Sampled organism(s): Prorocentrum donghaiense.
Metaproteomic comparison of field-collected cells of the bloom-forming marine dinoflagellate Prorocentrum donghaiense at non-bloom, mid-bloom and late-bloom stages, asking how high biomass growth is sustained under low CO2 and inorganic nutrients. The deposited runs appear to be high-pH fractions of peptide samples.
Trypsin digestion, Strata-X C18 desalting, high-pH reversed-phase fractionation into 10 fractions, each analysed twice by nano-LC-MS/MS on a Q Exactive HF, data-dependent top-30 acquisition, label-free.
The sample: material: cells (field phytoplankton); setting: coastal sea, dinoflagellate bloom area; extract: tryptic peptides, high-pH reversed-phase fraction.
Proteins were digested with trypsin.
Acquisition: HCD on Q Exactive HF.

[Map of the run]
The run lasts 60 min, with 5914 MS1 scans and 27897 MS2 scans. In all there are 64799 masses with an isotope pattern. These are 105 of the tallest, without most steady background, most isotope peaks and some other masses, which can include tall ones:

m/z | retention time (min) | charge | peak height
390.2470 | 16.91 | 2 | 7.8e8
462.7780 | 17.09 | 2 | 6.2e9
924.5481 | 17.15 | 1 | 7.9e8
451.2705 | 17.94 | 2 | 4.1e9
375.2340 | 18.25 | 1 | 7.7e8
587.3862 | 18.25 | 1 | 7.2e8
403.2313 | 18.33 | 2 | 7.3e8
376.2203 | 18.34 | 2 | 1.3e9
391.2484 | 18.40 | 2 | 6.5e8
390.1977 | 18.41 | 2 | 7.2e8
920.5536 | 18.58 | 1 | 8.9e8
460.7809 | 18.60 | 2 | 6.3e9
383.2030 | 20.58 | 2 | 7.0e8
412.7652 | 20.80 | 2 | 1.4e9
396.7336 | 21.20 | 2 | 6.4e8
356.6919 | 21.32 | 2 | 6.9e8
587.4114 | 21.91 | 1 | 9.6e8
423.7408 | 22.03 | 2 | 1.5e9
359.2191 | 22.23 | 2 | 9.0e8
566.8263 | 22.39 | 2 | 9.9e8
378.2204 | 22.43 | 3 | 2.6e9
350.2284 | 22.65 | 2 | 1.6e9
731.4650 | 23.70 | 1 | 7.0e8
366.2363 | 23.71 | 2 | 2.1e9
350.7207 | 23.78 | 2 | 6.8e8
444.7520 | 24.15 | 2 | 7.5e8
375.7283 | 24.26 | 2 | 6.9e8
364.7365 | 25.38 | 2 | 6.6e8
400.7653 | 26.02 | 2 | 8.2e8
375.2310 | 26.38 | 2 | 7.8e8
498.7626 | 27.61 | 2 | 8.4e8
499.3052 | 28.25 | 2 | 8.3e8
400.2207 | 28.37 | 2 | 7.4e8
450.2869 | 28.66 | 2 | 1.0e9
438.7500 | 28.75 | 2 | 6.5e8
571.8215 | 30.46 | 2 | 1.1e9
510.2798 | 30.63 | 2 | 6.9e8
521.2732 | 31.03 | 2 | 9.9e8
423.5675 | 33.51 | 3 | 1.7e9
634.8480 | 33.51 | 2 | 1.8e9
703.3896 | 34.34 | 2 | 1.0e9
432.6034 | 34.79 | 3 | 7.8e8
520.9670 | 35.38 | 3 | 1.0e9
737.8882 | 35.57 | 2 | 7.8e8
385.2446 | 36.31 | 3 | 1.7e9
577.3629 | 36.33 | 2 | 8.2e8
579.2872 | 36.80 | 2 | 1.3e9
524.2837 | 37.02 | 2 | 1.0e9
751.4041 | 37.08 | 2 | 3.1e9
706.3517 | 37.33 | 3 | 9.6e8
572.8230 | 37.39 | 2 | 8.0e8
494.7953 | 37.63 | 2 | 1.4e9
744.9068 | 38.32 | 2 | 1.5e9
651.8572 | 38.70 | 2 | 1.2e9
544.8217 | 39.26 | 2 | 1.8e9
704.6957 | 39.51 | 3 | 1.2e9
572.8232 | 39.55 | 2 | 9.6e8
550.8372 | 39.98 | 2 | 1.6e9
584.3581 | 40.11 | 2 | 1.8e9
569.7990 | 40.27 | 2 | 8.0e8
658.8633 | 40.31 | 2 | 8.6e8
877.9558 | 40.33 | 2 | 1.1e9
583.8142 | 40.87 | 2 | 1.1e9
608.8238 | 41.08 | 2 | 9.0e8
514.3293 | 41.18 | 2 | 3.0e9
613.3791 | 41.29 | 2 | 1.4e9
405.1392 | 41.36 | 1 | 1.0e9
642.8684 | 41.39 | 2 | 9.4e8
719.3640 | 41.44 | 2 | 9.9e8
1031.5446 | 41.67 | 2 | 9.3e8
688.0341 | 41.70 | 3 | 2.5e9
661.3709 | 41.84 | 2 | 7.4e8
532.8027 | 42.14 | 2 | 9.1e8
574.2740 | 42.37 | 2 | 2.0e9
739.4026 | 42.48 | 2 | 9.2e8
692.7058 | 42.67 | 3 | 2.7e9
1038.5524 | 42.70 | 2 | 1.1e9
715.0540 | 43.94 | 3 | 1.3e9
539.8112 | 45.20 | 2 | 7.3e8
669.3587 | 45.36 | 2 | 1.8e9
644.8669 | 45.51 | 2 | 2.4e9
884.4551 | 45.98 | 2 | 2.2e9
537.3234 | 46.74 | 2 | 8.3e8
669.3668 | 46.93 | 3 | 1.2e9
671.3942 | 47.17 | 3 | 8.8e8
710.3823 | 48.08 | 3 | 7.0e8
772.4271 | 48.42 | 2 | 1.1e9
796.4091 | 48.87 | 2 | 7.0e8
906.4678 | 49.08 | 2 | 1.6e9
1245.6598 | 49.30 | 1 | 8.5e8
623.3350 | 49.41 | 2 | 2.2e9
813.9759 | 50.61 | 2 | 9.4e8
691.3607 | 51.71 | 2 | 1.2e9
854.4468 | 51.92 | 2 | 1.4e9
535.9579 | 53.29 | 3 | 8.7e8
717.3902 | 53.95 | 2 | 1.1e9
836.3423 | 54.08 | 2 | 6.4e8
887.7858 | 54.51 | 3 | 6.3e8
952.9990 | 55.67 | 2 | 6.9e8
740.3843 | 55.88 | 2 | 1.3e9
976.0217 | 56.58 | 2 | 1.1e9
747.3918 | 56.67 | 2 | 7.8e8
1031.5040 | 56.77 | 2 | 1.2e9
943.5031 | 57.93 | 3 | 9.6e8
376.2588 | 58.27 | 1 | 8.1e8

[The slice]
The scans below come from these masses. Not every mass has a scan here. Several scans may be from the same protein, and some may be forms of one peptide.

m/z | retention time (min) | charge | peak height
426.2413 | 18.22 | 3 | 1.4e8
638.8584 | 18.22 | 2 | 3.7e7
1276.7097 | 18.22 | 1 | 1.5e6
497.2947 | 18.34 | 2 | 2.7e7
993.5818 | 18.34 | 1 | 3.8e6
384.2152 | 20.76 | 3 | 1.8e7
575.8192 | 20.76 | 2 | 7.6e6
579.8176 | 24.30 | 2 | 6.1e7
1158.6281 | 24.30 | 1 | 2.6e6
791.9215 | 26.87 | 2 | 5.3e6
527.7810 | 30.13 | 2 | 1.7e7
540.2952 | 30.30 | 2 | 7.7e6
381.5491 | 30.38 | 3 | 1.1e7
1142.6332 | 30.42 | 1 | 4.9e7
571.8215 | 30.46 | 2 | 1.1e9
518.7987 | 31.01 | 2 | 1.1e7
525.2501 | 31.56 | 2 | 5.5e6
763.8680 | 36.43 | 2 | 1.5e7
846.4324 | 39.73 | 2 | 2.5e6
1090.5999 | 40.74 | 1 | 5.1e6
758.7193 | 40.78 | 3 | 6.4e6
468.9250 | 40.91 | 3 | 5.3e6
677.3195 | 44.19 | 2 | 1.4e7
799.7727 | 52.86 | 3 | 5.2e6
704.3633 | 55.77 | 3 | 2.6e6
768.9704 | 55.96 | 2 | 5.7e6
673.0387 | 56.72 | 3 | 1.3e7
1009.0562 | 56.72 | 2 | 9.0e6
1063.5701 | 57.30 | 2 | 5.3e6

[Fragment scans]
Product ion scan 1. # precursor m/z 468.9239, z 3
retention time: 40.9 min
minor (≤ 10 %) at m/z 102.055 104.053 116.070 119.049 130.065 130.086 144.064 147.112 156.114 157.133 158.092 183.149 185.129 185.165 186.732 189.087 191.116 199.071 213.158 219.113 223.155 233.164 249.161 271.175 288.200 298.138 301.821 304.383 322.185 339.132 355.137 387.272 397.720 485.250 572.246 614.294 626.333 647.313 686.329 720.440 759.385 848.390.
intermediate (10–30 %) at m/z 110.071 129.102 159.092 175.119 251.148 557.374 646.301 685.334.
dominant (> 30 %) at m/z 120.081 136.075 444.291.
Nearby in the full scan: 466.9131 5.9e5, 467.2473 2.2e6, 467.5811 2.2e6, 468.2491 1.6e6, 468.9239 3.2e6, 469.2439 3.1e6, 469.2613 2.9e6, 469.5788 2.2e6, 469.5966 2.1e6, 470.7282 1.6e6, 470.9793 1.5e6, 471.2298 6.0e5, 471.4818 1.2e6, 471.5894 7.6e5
What each peak is:
| m/z | ion |
|---|---|
| 175.12 | y1 |
| 288.20 | y2 |
| 387.27 | y3 |
| 444.29 | y4 |
| 557.37 | y5 |
| 720.44 | y6 |
| 251.15 | b2 |
| 322.19 | b3 |
| 485.25 | b4 |
| 614.29 | b5 |
| 685.33 | b6 |
| 848.39 | b7 |
| 158.09 | y1-NH3 |
| 271.18 | y2-NH3 |
| 223.16 | a2 |
| 157.13 | int LA-CO |
| 185.13 | int LA |
| 185.17 | int VL-CO |
| 213.16 | int VL |
| 102.06 | Imm-E |
| 110.07 | Imm-H |
| 136.08 | Imm-Y |
Candidate peptides:
* HLAYEAYLGVLR: 0.99
From: Uncharacterized protein (PCOR1329_LOCUS10165, A0ABN9QDN7, Prorocentrum cordatum)

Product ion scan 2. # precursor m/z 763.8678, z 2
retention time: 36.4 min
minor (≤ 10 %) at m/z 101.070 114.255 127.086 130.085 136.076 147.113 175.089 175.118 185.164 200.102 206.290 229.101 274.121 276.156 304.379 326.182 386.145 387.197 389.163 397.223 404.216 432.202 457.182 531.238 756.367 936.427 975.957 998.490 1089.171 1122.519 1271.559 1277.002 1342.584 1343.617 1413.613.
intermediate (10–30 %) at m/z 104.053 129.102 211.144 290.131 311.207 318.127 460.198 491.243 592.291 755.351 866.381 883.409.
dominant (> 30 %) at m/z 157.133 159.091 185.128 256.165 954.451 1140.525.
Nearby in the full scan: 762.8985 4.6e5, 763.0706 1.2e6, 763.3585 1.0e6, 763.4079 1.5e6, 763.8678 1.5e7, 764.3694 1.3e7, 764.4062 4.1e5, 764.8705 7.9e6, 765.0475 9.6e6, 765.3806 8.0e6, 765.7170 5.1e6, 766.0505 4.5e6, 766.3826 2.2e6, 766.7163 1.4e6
What each peak is:
| m/z | ion |
|---|---|
| 147.11 | y1 |
| 276.16 | y2 |
| 404.22 | y3 |
| 491.24 | y4 |
| 592.29 | y5 |
| 755.35 | y6 |
| 883.41 | y7 |
| 954.45 | y8 |
| 1140.53 | y9 |
| 1271.56 | y10 |
| 1342.58 | y11 |
| 185.13 | b2 |
| 256.17 | b3 |
| 129.10 | y1-H2O |
| 130.09 | y1-NH3 |
| 866.38 | y7-NH3 |
| 936.43 | y8-H2O |
| 1122.52 | y9-H2O |
| 157.13 | a2 |
| 200.10 | int AQ |
| 274.12 | int AAM |
| 290.13 | int MW-CO |
| 318.13 | int MW |
| 389.16 | int AMW |
| 460.20 | int AAMW |
| 101.07 | Imm-Q |
| 104.05 | Imm-M |
| 136.08 | Imm-Y |
| 159.09 | Imm-W |
Candidate peptides:
* IAAMWAQYTSQEK: 0.99
From: phosphoenolpyruvate carboxylase (PCOR1329_LOCUS59042, A0ABN9VP32, Prorocentrum cordatum)

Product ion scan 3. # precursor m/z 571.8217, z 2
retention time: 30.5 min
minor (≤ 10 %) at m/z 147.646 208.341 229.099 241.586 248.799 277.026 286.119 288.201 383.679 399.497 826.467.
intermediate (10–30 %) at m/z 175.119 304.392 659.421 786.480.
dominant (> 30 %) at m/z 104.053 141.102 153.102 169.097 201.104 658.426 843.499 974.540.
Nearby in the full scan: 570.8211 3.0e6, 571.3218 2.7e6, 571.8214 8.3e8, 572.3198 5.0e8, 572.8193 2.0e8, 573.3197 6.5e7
What each peak is:
| m/z | ion |
|---|---|
| 175.12 | y1 |
| 288.20 | y2 |
| 658.43 | y6 |
| 786.48 | y7 |
| 843.50 | y8 |
| 974.54 | y9 |
| 169.10 | b2 |
| 826.47 | y8-NH3 |
| 141.10 | a2 |
| 201.10 | int PM-CO |
| 229.10 | int PM |
| 286.12 | int PMG |
| 104.05 | Imm-M |
Candidate peptides:
* APMGQGTVLLR: 0.99
From: Large ribosomal subunit protein uL15/eL18 domain-containing protein (PCOR1329_LOCUS56348, A0ABN9VDK4, Prorocentrum cordatum)

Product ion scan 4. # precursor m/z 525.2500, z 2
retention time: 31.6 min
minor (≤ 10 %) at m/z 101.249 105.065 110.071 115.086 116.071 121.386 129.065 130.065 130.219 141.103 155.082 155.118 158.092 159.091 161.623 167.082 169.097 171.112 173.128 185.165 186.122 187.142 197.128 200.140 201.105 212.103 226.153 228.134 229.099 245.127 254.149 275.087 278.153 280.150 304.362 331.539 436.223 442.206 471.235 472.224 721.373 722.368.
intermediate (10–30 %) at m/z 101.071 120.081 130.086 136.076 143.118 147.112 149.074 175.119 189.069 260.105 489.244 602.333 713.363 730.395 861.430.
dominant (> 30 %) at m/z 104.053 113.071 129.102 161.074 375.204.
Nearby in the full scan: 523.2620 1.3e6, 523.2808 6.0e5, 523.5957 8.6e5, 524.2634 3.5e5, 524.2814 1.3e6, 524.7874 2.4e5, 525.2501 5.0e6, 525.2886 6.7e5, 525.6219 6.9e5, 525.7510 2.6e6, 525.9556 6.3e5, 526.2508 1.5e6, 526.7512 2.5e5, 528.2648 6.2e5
What each peak is:
| m/z | ion |
|---|---|
| 147.11 | y1 |
| 278.15 | y2 |
| 375.20 | y3 |
| 489.24 | y4 |
| 245.13 | y4++ |
| 602.33 | y5 |
| 730.40 | y6 |
| 861.43 | y7 |
| 189.07 | b2 |
| 129.10 | y1-H2O |
| 130.09 | y1-NH3 |
| 471.24 | y4-H2O |
| 472.22 | y4-NH3 |
| 713.36 | y6-NH3 |
| 161.07 | a2 |
| 200.14 | int IN-CO |
| 201.11 | int PM-CO |
| 212.10 | int NP |
| 228.13 | int IN |
| 229.10 | int PM |
| 260.11 | int MQ |
| 101.07 | Imm-Q |
| 104.05 | Imm-M |
Candidate peptides:
* GMMQINPMK: 0.99
From: Uncharacterized protein (PCOR1329_LOCUS36175, A0ABN9T702, Prorocentrum cordatum)

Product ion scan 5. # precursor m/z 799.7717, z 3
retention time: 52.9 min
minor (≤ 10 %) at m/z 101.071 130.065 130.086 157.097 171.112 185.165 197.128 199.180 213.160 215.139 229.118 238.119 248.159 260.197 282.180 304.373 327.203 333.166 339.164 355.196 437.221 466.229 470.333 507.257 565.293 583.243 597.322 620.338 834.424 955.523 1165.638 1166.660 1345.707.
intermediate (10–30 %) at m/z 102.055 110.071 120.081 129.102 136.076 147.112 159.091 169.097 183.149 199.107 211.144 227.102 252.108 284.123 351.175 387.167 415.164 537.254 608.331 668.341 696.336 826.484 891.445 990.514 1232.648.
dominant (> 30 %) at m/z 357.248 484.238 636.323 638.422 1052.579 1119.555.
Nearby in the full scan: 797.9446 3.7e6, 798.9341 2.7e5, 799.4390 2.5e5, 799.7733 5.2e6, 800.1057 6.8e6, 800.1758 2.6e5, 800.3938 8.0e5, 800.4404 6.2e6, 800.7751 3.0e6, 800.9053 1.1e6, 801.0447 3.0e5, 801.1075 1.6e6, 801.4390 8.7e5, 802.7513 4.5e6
What each peak is: no ion series assigned
Candidate peptides: not identified

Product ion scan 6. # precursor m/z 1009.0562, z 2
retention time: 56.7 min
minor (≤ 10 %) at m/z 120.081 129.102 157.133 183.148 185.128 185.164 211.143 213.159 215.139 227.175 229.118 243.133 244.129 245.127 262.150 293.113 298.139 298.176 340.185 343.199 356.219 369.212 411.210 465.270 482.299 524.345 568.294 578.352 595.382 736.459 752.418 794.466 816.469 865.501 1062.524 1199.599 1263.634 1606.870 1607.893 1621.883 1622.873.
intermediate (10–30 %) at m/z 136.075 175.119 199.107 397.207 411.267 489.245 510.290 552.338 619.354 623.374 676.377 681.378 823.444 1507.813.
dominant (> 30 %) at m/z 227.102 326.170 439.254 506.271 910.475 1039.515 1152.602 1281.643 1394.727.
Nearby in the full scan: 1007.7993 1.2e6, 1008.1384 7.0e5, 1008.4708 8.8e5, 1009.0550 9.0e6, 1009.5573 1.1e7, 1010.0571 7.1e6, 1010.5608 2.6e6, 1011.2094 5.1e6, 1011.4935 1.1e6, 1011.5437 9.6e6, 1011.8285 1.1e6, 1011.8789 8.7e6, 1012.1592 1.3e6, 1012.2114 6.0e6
What each peak is:
| m/z | ion |
|---|---|
| 175.12 | y1 |
| 262.15 | y2 |
| 506.27 | y4 |
| 619.35 | y5 |
| 676.38 | y6 |
| 823.44 | y7 |
| 910.48 | y8 |
| 1039.52 | y9 |
| 1152.60 | y10 |
| 1281.64 | y11 |
| 1394.73 | y12 |
| 1507.81 | y13 |
| 1606.87 | y14 |
| 185.13 | b2 |
| 510.29 | b5 |
| 623.37 | b6 |
| 736.46 | b7 |
| 865.50 | b8 |
| 245.13 | y2-NH3 |
| 489.25 | y4-NH3 |
| 568.29 | y10-NH3++ |
| 1263.63 | y11-H2O |
| 157.13 | a2 |
| 482.30 | a5 |
| 595.38 | a6 |
| 183.15 | int LP-CO |
| 185.16 | int VI-CO |
| 199.11 | int PE-CO |
| 211.14 | int LP |
| 213.16 | int VI |
| 215.14 | int LE-CO |
| 227.10 | int PE |
| 227.18 | int IL |
| 229.12 | int EV |
| 243.13 | int LE |
| 298.14 | int APE |
| 326.17 | int PEV |
| 356.22 | int ILE |
| 397.21 | int APEV |
| 439.25 | int PEVI |
| 552.34 | int PEVIL |
| 681.38 | int PEVILE |
| 120.08 | Imm-F |
Candidate peptides:
* LAPEVILELESFGLPFSR: 0.99
From: FAD-dependent oxidoreductase 2 FAD-binding domain-containing protein (PCOR1329_LOCUS77574, A0ABN9XPJ1, Prorocentrum cordatum)

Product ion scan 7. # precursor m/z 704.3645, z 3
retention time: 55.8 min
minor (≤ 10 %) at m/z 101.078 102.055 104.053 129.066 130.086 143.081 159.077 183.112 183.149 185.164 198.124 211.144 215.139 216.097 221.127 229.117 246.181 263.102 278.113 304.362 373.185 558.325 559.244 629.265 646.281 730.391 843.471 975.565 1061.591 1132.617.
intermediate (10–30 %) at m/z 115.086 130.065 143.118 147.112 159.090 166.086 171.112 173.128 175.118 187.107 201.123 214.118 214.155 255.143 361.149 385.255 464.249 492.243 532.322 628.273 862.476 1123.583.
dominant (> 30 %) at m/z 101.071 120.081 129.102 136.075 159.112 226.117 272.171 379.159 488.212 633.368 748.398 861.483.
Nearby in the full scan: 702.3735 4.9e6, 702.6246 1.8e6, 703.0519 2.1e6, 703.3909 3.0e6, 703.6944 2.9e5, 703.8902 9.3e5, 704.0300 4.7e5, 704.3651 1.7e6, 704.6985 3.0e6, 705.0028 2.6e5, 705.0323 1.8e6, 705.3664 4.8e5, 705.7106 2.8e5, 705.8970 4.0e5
What each peak is:
| m/z | ion |
|---|---|
| 175.12 | y1 |
| 272.17 | y2 |
| 385.26 | y3 |
| 532.32 | y4 |
| 633.37 | y5 |
| 748.40 | y6 |
| 861.48 | y7 |
| 1061.59 | y9 |
| 379.16 | b3 |
| 492.24 | b4 |
| 255.14 | y2-NH3 |
| 730.39 | y6-H2O |
| 843.47 | y7-H2O |
| 361.15 | b3-H2O |
| 464.25 | a4 |
| 159.08 | int AS |
| 173.13 | int SI-CO |
| 183.11 | int SI-H2O |
| 183.15 | int IP-CO |
| 198.12 | int PQ-CO |
| 201.12 | int SI |
| 211.14 | int IP |
| 216.10 | int SQ |
| 226.12 | int PQ |
| 229.12 | int LD |
| 263.10 | int FD |
| 373.19 | int PQF |
| 488.21 | int PQFD |
| 646.28 | int PQFDAS |
| 101.07 | Imm-Q |
| 120.08 | Imm-F |
| 136.08 | Imm-Y |
Candidate peptides:
* YSQIPQFDASILDTFIPR: 0.99
From: Cupin type-2 domain-containing protein (PCOR1329_LOCUS54082, A0ABN9V377, Prorocentrum cordatum)

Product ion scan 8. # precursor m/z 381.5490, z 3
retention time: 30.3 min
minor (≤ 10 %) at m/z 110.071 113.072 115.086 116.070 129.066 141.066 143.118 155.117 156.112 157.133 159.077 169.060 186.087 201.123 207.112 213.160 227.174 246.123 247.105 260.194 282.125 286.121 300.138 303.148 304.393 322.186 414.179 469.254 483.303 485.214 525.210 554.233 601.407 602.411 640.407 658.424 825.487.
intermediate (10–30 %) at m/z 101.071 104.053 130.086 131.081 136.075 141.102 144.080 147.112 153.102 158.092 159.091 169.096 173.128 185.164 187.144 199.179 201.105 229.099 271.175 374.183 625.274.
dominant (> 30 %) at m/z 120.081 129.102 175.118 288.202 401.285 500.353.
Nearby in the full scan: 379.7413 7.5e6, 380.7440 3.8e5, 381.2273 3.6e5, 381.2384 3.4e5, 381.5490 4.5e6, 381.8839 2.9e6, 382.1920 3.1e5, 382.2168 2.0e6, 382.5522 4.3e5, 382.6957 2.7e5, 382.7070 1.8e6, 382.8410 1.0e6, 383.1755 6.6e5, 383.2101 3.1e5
Same neutral mass as scan 3, in a different charge state and at about the same time. Recurring here: scan 3's b2, y1, y2 and y6.
What each peak is:
| m/z | ion |
|---|---|
| 175.12 | y1 |
| 288.20 | y2 |
| 401.29 | y3 |
| 500.35 | y4 |
| 601.41 | y5 |
| 658.42 | y6 |
| 169.10 | b2 |
| 300.14 | b3 |
| 485.21 | b5 |
| 158.09 | y1-NH3 |
| 271.18 | y2-NH3 |
| 640.41 | y6-H2O |
| 825.49 | y8-H2O |
| 282.13 | b3-H2O |
| 525.21 | b6-NH3 |
| 625.27 | b7-H2O |
| 141.10 | a2 |
| 131.08 | int GT-CO |
| 141.07 | int GT-H2O |
| 159.08 | int GT |
| 173.13 | int TV-CO |
| 185.16 | int VL-CO |
| 186.09 | int GQ |
| 199.18 | int LL-CO |
| 201.11 | int PM-CO |
| 201.12 | int TV |
| 213.16 | int VL |
| 227.17 | int LL |
| 229.10 | int PM |
| 286.12 | int PMG |
| 414.18 | int PMGQ |
| 101.07 | Imm-Q |
| 104.05 | Imm-M |
Candidate peptides:
* APMGQGTVLLR: 0.99
From: Large ribosomal subunit protein uL15/eL18 domain-containing protein (PCOR1329_LOCUS56348, A0ABN9VDK4, Prorocentrum cordatum)

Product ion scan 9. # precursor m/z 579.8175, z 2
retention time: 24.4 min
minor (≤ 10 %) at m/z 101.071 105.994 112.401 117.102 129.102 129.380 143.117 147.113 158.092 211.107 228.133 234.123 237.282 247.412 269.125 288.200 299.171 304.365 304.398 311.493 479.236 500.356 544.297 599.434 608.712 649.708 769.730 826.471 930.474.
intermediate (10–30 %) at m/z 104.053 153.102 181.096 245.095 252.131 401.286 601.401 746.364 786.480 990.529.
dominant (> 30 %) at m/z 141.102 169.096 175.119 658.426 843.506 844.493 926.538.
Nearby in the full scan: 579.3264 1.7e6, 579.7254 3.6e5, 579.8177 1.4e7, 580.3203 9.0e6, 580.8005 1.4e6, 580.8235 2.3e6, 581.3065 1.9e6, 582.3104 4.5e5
Relative to scan 3, the neutral mass is about 15.99 Da heavier. The peaks in common include that scan's b2, y1, y2, y6, y7 and y8. Shifted by that mass: that scan's y9 to 990.53.
What each peak is:
| m/z | ion |
|---|---|
| 175.12 | y1 |
| 288.20 | y2 |
| 401.29 | y3 |
| 500.36 | y4 |
| 601.40 | y5 |
| 658.43 | y6 |
| 786.48 | y7 |
| 843.51 | y8 |
| 990.53 | y9 |
| 544.30 | y10++ |
| 169.10 | b2 |
| 158.09 | y1-NH3 |
| 826.47 | y8-NH3 |
| 926.54 | y9-CH4SO |
| 252.13 | b3-CH4SO |
| 141.10 | a2 |
| 245.10 | int PM[Oxidation] |
| 101.07 | Imm-Q |
| 104.05 | Imm-M |
Candidate peptides:
* APM[Oxidation]GQGTVLLR: 0.99
From: Large ribosomal subunit protein uL15/eL18 domain-containing protein (PCOR1329_LOCUS56348, A0ABN9VDK4, Prorocentrum cordatum)

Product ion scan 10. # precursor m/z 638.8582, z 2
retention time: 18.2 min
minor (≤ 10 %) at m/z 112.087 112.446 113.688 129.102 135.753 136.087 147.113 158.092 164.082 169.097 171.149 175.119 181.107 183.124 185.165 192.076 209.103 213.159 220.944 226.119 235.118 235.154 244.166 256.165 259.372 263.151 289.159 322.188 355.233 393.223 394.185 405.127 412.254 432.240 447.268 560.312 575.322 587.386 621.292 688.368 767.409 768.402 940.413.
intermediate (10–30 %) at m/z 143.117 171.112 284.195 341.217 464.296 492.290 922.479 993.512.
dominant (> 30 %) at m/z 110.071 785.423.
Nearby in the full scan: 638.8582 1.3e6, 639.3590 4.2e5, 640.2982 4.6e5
What each peak is:
| m/z | ion |
|---|---|
| 175.12 | y1 |
| 289.16 | y3 |
| 560.31 | y6 |
| 688.37 | y7 |
| 785.42 | y8 |
| 922.48 | y9 |
| 993.51 | y10 |
| 171.11 | b2 |
| 284.20 | b3 |
| 355.23 | b4 |
| 492.29 | b5 |
| 158.09 | y1-NH3 |
| 767.41 | y8-H2O |
| 768.40 | y8-NH3 |
| 143.12 | a2 |
| 464.30 | a5 |
| 181.11 | int AH-CO |
| 185.17 | int VL-CO |
| 209.10 | int AH |
| 213.16 | int VL |
| 226.12 | int PQ |
| 235.12 | int HP |
| 322.19 | int LAH |
| 110.07 | Imm-H |
| 112.09 | Imm-R-NH3 |
Candidate peptides:
* AVLAHPQGTIGGR: 0.99
From: phosphoenolpyruvate carboxylase (PCOR1329_LOCUS59042, A0ABN9VP32, Prorocentrum cordatum)

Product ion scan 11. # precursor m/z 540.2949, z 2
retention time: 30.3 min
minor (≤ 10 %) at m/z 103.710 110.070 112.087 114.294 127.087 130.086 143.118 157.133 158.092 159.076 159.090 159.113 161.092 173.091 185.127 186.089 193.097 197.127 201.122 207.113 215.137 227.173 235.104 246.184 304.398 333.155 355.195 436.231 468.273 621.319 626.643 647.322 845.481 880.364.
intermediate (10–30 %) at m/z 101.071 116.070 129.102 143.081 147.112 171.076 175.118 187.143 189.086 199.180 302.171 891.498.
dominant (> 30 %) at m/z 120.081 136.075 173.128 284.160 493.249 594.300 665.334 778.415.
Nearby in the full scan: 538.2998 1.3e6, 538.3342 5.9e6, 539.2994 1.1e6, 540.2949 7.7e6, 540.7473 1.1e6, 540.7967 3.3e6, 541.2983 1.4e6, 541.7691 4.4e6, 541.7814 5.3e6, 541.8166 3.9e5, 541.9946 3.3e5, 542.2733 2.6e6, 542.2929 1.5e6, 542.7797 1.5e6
What each peak is:
| m/z | ion |
|---|---|
| 175.12 | y1 |
| 436.23 | y4 |
| 493.25 | y5 |
| 594.30 | y6 |
| 665.33 | y7 |
| 778.42 | y8 |
| 891.50 | y9 |
| 189.09 | b2 |
| 302.17 | b3 |
| 158.09 | y1-NH3 |
| 647.32 | y7-H2O |
| 171.08 | b2-H2O |
| 284.16 | b3-H2O |
| 468.27 | b5-H2O |
| 161.09 | a2 |
| 157.13 | int IA-CO |
| 159.08 | int TG |
| 173.09 | int AT |
| 185.13 | int IA |
| 187.14 | int TI-CO |
| 197.13 | int TI-H2O |
| 199.18 | int II-CO |
| 215.14 | int TI |
| 227.17 | int II |
| 112.09 | Imm-R-NH3 |
| 120.08 | Imm-F |
Candidate peptides:
* STIIATGGFGR: 0.99
From: FAD-dependent oxidoreductase 2 FAD-binding domain-containing protein (PCOR1329_LOCUS77574, A0ABN9XPJ1, Prorocentrum cordatum)

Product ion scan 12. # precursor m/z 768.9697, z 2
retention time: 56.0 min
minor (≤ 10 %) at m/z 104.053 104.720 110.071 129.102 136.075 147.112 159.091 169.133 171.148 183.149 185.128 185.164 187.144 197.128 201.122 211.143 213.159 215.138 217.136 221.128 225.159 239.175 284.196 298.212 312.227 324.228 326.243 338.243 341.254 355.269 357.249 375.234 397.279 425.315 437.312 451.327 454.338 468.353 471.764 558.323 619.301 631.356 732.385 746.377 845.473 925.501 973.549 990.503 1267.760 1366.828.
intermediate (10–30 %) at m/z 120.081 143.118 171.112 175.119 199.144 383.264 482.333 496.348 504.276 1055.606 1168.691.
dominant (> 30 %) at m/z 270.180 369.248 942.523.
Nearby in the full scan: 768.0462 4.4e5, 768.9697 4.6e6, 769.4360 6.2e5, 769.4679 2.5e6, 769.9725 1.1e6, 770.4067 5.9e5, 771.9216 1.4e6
What each peak is:
| m/z | ion |
|---|---|
| 175.12 | y1 |
| 375.23 | y3 |
| 504.28 | y4 |
| 619.30 | y5 |
| 732.39 | y6 |
| 845.47 | y7 |
| 942.52 | y8 |
| 471.76 | y8++ |
| 1055.61 | y9 |
| 1168.69 | y10 |
| 1267.76 | y11 |
| 1366.83 | y12 |
| 171.11 | b2 |
| 270.18 | b3 |
| 369.25 | b4 |
| 482.33 | b5 |
| 925.50 | y8-NH3 |
| 143.12 | a2 |
| 341.25 | a4 |
| 454.34 | a5 |
| 171.15 | int VV-CO |
| 183.15 | int LP-CO |
| 185.16 | int VL-CO |
| 199.14 | int VV |
| 201.12 | int VT |
| 211.14 | int LP |
| 213.16 | int VL |
| 298.21 | int VVV |
| 312.23 | int VVL |
| 324.23 | int LLP |
| 326.24 | int VLL |
| 437.31 | int LLPL |
Candidate peptides:
* AVVVLLPLLDEVTR: 0.99
From: Uncharacterized protein (PCOR1329_LOCUS10165, A0ABN9QDN7, Prorocentrum cordatum)

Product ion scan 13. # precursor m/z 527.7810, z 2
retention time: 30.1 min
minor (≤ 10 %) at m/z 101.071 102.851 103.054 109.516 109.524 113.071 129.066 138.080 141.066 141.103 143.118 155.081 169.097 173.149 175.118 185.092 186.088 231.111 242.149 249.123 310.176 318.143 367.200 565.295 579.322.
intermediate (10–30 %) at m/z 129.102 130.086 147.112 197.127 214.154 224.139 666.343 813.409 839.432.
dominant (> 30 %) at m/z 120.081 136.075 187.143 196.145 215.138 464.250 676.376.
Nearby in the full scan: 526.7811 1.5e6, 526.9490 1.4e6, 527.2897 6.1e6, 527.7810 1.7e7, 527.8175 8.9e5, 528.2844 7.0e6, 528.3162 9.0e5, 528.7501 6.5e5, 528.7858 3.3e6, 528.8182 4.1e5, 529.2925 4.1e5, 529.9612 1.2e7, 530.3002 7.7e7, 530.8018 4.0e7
What each peak is:
| m/z | ion |
|---|---|
| 147.11 | y1 |
| 310.18 | y2 |
| 367.20 | y3 |
| 464.25 | y4 |
| 565.30 | y5 |
| 666.34 | y6 |
| 813.41 | y7 |
| 242.15 | b2 |
| 129.10 | y1-H2O |
| 130.09 | y1-NH3 |
| 224.14 | b2-H2O |
| 101.07 | a1 |
| 214.15 | a2 |
| 155.08 | int PG |
| 231.11 | int FT-H2O |
| 249.12 | int FT |
| 318.14 | int PGY |
| 120.08 | Imm-F |
| 136.08 | Imm-Y |
Candidate peptides:
* QLFTTPGYK: 0.99
From: phosphoenolpyruvate carboxylase (PCOR1329_LOCUS59042, A0ABN9VP32, Prorocentrum cordatum)

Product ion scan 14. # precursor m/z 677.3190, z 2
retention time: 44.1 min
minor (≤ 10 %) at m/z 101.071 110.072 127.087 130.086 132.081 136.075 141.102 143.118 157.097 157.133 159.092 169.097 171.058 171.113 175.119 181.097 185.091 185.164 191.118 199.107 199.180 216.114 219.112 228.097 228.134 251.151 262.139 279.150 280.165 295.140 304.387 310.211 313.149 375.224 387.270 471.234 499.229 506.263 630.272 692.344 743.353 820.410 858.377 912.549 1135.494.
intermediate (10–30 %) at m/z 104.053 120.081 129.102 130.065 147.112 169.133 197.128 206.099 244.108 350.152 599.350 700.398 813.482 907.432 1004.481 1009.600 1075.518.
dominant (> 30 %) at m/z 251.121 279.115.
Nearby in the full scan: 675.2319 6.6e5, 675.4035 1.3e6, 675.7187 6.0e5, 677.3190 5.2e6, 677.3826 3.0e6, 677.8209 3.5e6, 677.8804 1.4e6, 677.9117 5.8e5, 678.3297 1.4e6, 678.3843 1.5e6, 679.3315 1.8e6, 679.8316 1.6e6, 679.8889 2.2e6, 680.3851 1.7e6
What each peak is:
| m/z | ion |
|---|---|
| 147.11 | y1 |
| 262.14 | y2 |
| 375.22 | y3 |
| 506.26 | y4 |
| 692.34 | y5 |
| 820.41 | y6 |
| 907.43 | y7 |
| 1004.48 | y8 |
| 1075.52 | y9 |
| 279.12 | b2 |
| 350.15 | b3 |
| 129.10 | y1-H2O |
| 130.09 | y1-NH3 |
| 251.12 | a2 |
| 141.10 | int AP-CO |
| 157.10 | int PS-CO |
| 169.10 | int AP |
| 185.09 | int PS |
| 191.12 | int FA-CO |
| 219.11 | int FA |
| 295.14 | int PSQ-H2O |
| 313.15 | int PSQ |
| 499.23 | int PSQW |
| 630.27 | int PSQWM |
| 743.35 | int PSQWML |
| 101.07 | Imm-Q |
| 104.05 | Imm-M |
| 120.08 | Imm-F |
| 159.09 | Imm-W |
Candidate peptides:
* MFAPSQWMLDK: 0.75

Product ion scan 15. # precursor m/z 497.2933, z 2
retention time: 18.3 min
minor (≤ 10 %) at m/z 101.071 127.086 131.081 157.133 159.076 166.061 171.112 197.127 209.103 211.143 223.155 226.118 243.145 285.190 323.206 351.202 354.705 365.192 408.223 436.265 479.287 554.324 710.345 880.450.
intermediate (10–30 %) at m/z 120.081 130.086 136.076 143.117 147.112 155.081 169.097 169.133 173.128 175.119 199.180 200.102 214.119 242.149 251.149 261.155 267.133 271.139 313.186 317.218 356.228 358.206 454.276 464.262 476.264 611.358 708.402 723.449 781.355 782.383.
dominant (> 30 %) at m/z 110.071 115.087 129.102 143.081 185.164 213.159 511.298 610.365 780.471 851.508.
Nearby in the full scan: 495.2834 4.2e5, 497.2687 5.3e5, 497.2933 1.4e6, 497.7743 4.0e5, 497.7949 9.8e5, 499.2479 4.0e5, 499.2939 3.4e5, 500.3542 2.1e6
What each peak is:
| m/z | ion |
|---|---|
| 147.11 | y1 |
| 317.22 | y3 |
| 454.28 | y4 |
| 511.30 | y5 |
| 610.37 | y6 |
| 723.45 | y7 |
| 780.47 | y8 |
| 851.51 | y9 |
| 143.08 | b2 |
| 214.12 | b3 |
| 271.14 | b4 |
| 129.10 | y1-H2O |
| 130.09 | y1-NH3 |
| 436.27 | y4-H2O |
| 115.09 | a2 |
| 243.15 | a4 |
| 143.12 | int GL-CO |
| 171.11 | int GL |
| 185.16 | int LV-CO |
| 200.10 | int AAG |
| 213.16 | int LV |
| 242.15 | int AGL |
| 313.19 | int AAGL |
| 365.19 | int GHGL |
| 110.07 | Imm-H |
Candidate peptides:
* AAAGLVGHGLK: 0.99
From: FAD-dependent oxidoreductase 2 FAD-binding domain-containing protein (PCOR1329_LOCUS77574, A0ABN9XPJ1, Prorocentrum cordatum)

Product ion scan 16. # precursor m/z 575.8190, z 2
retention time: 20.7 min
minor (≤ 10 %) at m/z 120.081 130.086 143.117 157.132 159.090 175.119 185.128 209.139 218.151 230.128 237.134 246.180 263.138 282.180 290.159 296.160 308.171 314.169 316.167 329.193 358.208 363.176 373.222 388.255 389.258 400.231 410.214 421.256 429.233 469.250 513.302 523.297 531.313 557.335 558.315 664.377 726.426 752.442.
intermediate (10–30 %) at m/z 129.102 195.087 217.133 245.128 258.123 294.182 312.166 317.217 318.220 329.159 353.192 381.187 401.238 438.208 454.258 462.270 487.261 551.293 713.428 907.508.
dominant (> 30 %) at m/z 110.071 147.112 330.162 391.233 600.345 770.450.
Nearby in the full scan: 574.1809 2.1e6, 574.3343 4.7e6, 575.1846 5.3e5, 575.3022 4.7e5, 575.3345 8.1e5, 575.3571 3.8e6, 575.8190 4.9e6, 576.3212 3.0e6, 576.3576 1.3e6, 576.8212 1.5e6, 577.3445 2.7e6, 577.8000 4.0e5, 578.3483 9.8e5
What each peak is:
| m/z | ion |
|---|---|
| 175.12 | y1 |
| 329.19 | y3 |
| 487.26 | y5 |
| 600.35 | y6 |
| 713.43 | y7 |
| 770.45 | y8 |
| 907.51 | y9 |
| 454.26 | y9++ |
| 381.19 | b4 |
| 438.21 | b5 |
| 551.29 | b6 |
| 664.38 | b7 |
| 312.17 | y3-NH3 |
| 469.25 | y5-H2O |
| 752.44 | y8-H2O |
| 523.30 | y11-H2O++ |
| 363.18 | b4-H2O |
| 353.19 | a4 |
| 410.21 | a5 |
| 195.09 | int HG |
| 209.14 | int VH-CO |
| 237.13 | int VH |
| 308.17 | int HGI |
| 421.26 | int HGII |
| 110.07 | Imm-H |
Candidate peptides:
* SGVHGIIGTPGR: 0.99
From: RNA helicase (PCOR1329_LOCUS11503, A0ABN9QJ04, Prorocentrum cordatum)

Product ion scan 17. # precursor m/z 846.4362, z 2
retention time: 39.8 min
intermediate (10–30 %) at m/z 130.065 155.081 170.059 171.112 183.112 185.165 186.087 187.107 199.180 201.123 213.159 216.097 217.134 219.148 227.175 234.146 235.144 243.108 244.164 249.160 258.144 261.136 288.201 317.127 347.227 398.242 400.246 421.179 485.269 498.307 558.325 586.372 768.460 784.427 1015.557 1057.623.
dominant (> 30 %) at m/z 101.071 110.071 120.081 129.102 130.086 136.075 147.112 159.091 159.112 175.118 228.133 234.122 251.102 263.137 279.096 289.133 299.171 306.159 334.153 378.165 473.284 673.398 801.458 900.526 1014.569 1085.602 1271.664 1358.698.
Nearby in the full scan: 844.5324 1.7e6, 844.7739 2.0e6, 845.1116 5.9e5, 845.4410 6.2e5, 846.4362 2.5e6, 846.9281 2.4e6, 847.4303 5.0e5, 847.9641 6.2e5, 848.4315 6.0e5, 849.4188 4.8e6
What each peak is:
| m/z | ion |
|---|---|
| 175.12 | y1 |
| 288.20 | y2 |
| 473.28 | y4 |
| 586.37 | y5 |
| 673.40 | y6 |
| 801.46 | y7 |
| 900.53 | y8 |
| 1014.57 | y9 |
| 1085.60 | y10 |
| 1271.66 | y12 |
| 1358.70 | y13 |
| 334.15 | b2 |
| 421.18 | b3 |
| 784.43 | y7-NH3 |
| 306.16 | a2 |
| 258.14 | int SLG |
| 299.17 | int LGQ |
| 101.07 | Imm-Q |
| 120.08 | Imm-F |
| 159.09 | Imm-W |
Candidate peptides:
* WFSGEANVQSLGQIR: 0.90
From: Sulfotransferase (PCOR1329_LOCUS39353, A0ABN9TIC8, Prorocentrum cordatum)

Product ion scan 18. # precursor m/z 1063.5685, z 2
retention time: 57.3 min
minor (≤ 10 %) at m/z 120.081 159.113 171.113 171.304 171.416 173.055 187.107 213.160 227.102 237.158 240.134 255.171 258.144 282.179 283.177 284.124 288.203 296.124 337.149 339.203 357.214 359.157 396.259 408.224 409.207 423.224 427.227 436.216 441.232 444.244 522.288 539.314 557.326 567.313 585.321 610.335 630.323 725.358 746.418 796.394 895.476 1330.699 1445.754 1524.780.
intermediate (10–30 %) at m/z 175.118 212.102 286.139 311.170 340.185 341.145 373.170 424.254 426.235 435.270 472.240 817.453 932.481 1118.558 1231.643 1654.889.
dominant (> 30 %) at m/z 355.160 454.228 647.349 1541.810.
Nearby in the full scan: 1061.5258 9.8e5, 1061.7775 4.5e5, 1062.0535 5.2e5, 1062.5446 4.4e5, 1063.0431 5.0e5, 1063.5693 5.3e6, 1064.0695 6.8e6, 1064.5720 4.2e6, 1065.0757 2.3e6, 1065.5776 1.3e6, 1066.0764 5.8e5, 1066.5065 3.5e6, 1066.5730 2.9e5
What each peak is:
| m/z | ion |
|---|---|
| 175.12 | y1 |
| 288.20 | y2 |
| 435.27 | y3 |
| 647.35 | y5 |
| 746.42 | y6 |
| 817.45 | y7 |
| 932.48 | y8 |
| 1118.56 | y9 |
| 1231.64 | y10 |
| 1330.70 | y11 |
| 1541.81 | y13 |
| 1654.89 | y14 |
| 173.06 | b2 |
| 286.14 | b3 |
| 373.17 | b4 |
| 472.24 | b5 |
| 585.32 | b6 |
| 630.32 | y5-NH3 |
| 1524.78 | y13-NH3 |
| 355.16 | b4-H2O |
| 454.23 | b5-H2O |
| 567.31 | b6-H2O |
| 258.14 | a3 |
| 444.24 | a5 |
| 557.33 | a6 |
| 159.11 | int SV-CO |
| 171.11 | int GL |
| 187.11 | int SV |
| 212.10 | int PN |
| 213.16 | int VI |
| 311.17 | int PNV |
| 357.21 | int GLSV |
| 424.25 | int VIPN |
| 610.34 | int PNVLW |
| 725.36 | int PNVLWD |
| 120.08 | Imm-F |
Candidate peptides:
* DGLSVIPNVLWDAVPDFLR: 0.99
From: phosphoenolpyruvate carboxylase (PCOR1329_LOCUS59042, A0ABN9VP32, Prorocentrum cordatum)

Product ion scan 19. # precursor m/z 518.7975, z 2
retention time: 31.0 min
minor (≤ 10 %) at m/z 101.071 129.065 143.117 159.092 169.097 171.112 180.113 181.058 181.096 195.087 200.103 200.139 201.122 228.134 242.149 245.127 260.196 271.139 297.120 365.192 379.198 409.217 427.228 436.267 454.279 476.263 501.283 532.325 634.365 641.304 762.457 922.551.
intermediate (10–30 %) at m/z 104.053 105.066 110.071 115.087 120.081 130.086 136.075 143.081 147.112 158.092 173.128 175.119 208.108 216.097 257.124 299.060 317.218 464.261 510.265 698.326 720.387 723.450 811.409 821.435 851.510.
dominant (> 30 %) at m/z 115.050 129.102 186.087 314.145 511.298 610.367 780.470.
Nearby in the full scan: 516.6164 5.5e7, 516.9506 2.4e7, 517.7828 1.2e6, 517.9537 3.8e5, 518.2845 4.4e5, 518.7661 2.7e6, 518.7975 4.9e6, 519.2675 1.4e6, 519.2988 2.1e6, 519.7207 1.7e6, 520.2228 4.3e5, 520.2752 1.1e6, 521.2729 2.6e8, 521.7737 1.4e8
Compared with scan 15, the neutral mass is about 43.01 Da heavier. The peaks in common include scan 15's y1, y3, y4, y5, y6, y7, y8 and y9. Shifted by that mass: scan 15's b2 to 186.09, b3 to 257.12, b4 to 314.15.
What each peak is:
| m/z | ion |
|---|---|
| 147.11 | y1 |
| 260.20 | y2 |
| 317.22 | y3 |
| 454.28 | y4 |
| 511.30 | y5 |
| 610.37 | y6 |
| 723.45 | y7 |
| 780.47 | y8 |
| 851.51 | y9 |
| 922.55 | y10 |
| 115.05 | b1 |
| 186.09 | b2 |
| 257.12 | b3 |
| 314.15 | b4 |
| 427.23 | b5 |
| 129.10 | y1-H2O |
| 130.09 | y1-NH3 |
| 436.27 | y4-H2O |
| 409.22 | b5-H2O |
| 158.09 | a2 |
| 101.07 | int AG-CO |
| 115.09 | int AA-CO |
| 129.07 | int AG |
| 143.08 | int AA |
| 143.12 | int GL-CO |
| 171.11 | int GL |
| 195.09 | int GH |
| 200.10 | int AAG |
| 242.15 | int AGL |
| 365.19 | int GHGL |
| 110.07 | Imm-H |
Candidate peptides:
* [Carbamyl]-AAAGLVGHGLK: 0.90
From: FAD-dependent oxidoreductase 2 FAD-binding domain-containing protein (PCOR1329_LOCUS77574, A0ABN9XPJ1, Prorocentrum cordatum)

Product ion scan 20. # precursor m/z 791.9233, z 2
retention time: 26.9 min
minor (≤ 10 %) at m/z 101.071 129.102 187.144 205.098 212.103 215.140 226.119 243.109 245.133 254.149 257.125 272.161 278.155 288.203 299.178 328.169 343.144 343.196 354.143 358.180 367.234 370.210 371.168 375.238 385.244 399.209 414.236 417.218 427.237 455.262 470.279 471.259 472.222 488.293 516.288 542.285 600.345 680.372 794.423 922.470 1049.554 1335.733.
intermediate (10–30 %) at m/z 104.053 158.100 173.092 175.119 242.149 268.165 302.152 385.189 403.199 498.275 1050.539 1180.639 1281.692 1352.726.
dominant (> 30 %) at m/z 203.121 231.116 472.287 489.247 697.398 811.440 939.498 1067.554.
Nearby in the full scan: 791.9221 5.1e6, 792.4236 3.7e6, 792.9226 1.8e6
What each peak is:
| m/z | ion |
|---|---|
| 175.12 | y1 |
| 288.20 | y2 |
| 375.24 | y3 |
| 472.29 | y4 |
| 600.35 | y5 |
| 697.40 | y6 |
| 811.44 | y7 |
| 939.50 | y8 |
| 1067.55 | y9 |
| 1180.64 | y10 |
| 1281.69 | y11 |
| 1352.73 | y12 |
| 231.12 | b2 |
| 302.15 | b3 |
| 403.20 | b4 |
| 516.29 | b5 |
| 455.26 | y4-NH3 |
| 680.37 | y6-NH3 |
| 922.47 | y8-NH3 |
| 1049.55 | y9-H2O |
| 1050.54 | y9-NH3 |
| 385.19 | b4-H2O |
| 498.28 | b5-H2O |
| 203.12 | a2 |
| 488.29 | a5 |
| 173.09 | int AT |
| 187.14 | int TL-CO |
| 212.10 | int NP |
| 215.14 | int TL |
| 226.12 | int PQ |
| 242.15 | int LQ |
| 243.11 | int QN |
| 254.15 | int VAT-H2O |
| 257.13 | int QQ |
| 272.16 | int VAT |
| 343.20 | int TLQ |
| 370.21 | int LQQ |
| 371.17 | int QQN |
| 385.24 | int VATL |
| 414.24 | int ATLQ |
| 471.26 | int TLQQ |
| 101.07 | Imm-Q |
| 104.05 | Imm-M |
Candidate peptides:
* MVATLQQNPQPSIR: 0.99
From: CCR4-NOT transcription complex subunit 9 (PCOR1329_LOCUS30289, A0ABN9SK99, Prorocentrum cordatum)

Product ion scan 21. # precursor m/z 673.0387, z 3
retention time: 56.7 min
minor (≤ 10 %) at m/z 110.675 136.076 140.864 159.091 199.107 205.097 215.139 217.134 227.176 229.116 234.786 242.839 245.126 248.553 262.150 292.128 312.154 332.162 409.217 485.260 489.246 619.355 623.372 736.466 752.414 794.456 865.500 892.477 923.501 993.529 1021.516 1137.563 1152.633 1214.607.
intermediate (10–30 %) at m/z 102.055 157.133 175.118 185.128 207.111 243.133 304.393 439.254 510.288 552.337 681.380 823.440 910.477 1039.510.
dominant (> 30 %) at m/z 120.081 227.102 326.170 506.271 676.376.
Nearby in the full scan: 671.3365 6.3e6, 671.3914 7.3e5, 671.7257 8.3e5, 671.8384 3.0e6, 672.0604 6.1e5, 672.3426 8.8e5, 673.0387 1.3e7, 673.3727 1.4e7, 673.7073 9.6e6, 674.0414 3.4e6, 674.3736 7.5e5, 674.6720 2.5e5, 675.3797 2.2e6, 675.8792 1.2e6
The same neutral mass as scan 6, in a different charge state and at about the same time. Recurring here: that scan's y1, y2, y4, y5, y6, y7, y8 and y9.
What each peak is:
| m/z | ion |
|---|---|
| 175.12 | y1 |
| 262.15 | y2 |
| 409.22 | y3 |
| 506.27 | y4 |
| 619.36 | y5 |
| 676.38 | y6 |
| 823.44 | y7 |
| 910.48 | y8 |
| 1039.51 | y9 |
| 185.13 | b2 |
| 510.29 | b5 |
| 623.37 | b6 |
| 736.47 | b7 |
| 865.50 | b8 |
| 245.13 | y2-NH3 |
| 489.25 | y4-NH3 |
| 892.48 | y8-H2O |
| 1021.52 | y9-H2O |
| 157.13 | a2 |
| 199.11 | int PE-CO |
| 205.10 | int FG |
| 215.14 | int LE-CO |
| 227.10 | int PE |
| 227.18 | int IL |
| 229.12 | int EV |
| 243.13 | int LE |
| 292.13 | int SFG |
| 326.17 | int PEV |
| 332.16 | int PFS |
| 439.25 | int PEVI |
| 485.26 | int LELE |
| 552.34 | int PEVIL |
| 681.38 | int PEVILE |
| 102.06 | Imm-E |
| 120.08 | Imm-F |
Candidate peptides:
* LAPEVILELESFGLPFSR: 0.99
From: FAD-dependent oxidoreductase 2 FAD-binding domain-containing protein (PCOR1329_LOCUS77574, A0ABN9XPJ1, Prorocentrum cordatum)

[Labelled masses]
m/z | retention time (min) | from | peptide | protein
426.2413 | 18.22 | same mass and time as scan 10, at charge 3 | AVLAHPQGTIGGR | phosphoenolpyruvate carboxylase (A0ABN9VP32)
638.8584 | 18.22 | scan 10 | AVLAHPQGTIGGR | phosphoenolpyruvate carboxylase (A0ABN9VP32)
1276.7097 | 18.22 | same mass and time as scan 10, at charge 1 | AVLAHPQGTIGGR | phosphoenolpyruvate carboxylase (A0ABN9VP32)
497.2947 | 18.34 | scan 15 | AAAGLVGHGLK | FAD-dependent oxidoreductase 2 FAD-binding domain-containing protein (A0ABN9XPJ1)
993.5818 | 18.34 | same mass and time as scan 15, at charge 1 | AAAGLVGHGLK | FAD-dependent oxidoreductase 2 FAD-binding domain-containing protein (A0ABN9XPJ1)
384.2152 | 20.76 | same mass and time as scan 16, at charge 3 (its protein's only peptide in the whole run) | SGVHGIIGTPGR | RNA helicase (A0ABN9QJ04) (rests on one peptide)
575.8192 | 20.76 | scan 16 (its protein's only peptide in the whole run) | SGVHGIIGTPGR | RNA helicase (A0ABN9QJ04) (rests on one peptide)
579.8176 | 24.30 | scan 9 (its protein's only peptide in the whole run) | APM[Oxidation]GQGTVLLR | Large ribosomal subunit protein uL15/eL18 domain-containing protein (A0ABN9VDK4) (rests on one peptide)
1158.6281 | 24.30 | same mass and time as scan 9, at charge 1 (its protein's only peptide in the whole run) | APM[Oxidation]GQGTVLLR | Large ribosomal subunit protein uL15/eL18 domain-containing protein (A0ABN9VDK4) (rests on one peptide)
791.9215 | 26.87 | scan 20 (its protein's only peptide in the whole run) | MVATLQQNPQPSIR | CCR4-NOT transcription complex subunit 9 (A0ABN9SK99) (rests on one peptide)
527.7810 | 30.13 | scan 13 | QLFTTPGYK | phosphoenolpyruvate carboxylase (A0ABN9VP32)
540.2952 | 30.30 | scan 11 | STIIATGGFGR | FAD-dependent oxidoreductase 2 FAD-binding domain-containing protein (A0ABN9XPJ1)
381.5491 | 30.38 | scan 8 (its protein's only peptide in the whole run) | APMGQGTVLLR | Large ribosomal subunit protein uL15/eL18 domain-containing protein (A0ABN9VDK4) (rests on one peptide)
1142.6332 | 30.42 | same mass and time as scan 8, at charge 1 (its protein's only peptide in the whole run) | APMGQGTVLLR | Large ribosomal subunit protein uL15/eL18 domain-containing protein (A0ABN9VDK4) (rests on one peptide)
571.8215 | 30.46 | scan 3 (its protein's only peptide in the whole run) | APMGQGTVLLR | Large ribosomal subunit protein uL15/eL18 domain-containing protein (A0ABN9VDK4) (rests on one peptide)
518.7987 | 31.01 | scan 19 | [Carbamyl]-AAAGLVGHGLK | FAD-dependent oxidoreductase 2 FAD-binding domain-containing protein (A0ABN9XPJ1)
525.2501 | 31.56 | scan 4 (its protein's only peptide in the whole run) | GMMQINPMK | Uncharacterized protein (A0ABN9T702) (rests on one peptide)
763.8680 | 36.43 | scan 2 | IAAMWAQYTSQEK | phosphoenolpyruvate carboxylase (A0ABN9VP32)
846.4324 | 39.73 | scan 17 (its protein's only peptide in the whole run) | WFSGEANVQSLGQIR | Sulfotransferase (A0ABN9TIC8) (rests on one peptide)
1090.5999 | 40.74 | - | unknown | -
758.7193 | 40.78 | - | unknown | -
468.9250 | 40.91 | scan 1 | HLAYEAYLGVLR | Uncharacterized protein (A0ABN9QDN7)
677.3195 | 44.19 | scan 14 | MFAPSQWMLDK (uncertain) | -
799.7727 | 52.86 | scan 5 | unknown | -
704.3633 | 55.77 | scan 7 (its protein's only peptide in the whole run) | YSQIPQFDASILDTFIPR | Cupin type-2 domain-containing protein (A0ABN9V377) (rests on one peptide)
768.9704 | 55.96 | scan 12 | AVVVLLPLLDEVTR | Uncharacterized protein (A0ABN9QDN7)
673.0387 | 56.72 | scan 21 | LAPEVILELESFGLPFSR | FAD-dependent oxidoreductase 2 FAD-binding domain-containing protein (A0ABN9XPJ1)
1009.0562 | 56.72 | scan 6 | LAPEVILELESFGLPFSR | FAD-dependent oxidoreductase 2 FAD-binding domain-containing protein (A0ABN9XPJ1)
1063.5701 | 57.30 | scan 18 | DGLSVIPNVLWDAVPDFLR | phosphoenolpyruvate carboxylase (A0ABN9VP32)

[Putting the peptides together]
- Scans 1 and 12: 2 peptides of Uncharacterized protein (PCOR1329_LOCUS10165, A0ABN9QDN7, Prorocentrum cordatum). These scans cover residues 107-120 and 148-159 of its 191 residues.
- Scans 2, 10, 13 and 18: 4 peptides of phosphoenolpyruvate carboxylase (PCOR1329_LOCUS59042, A0ABN9VP32, Prorocentrum cordatum). These scans cover residues 274-292, 609-617, 640-652 and 685-697 of its 981 residues.
- Scans 6, 11, 15, 19 and 21: 3 peptides of FAD-dependent oxidoreductase 2 FAD-binding domain-containing protein (PCOR1329_LOCUS77574, A0ABN9XPJ1, Prorocentrum cordatum). These scans cover residues 92-102, 161-178 and 272-282 of its 489 residues.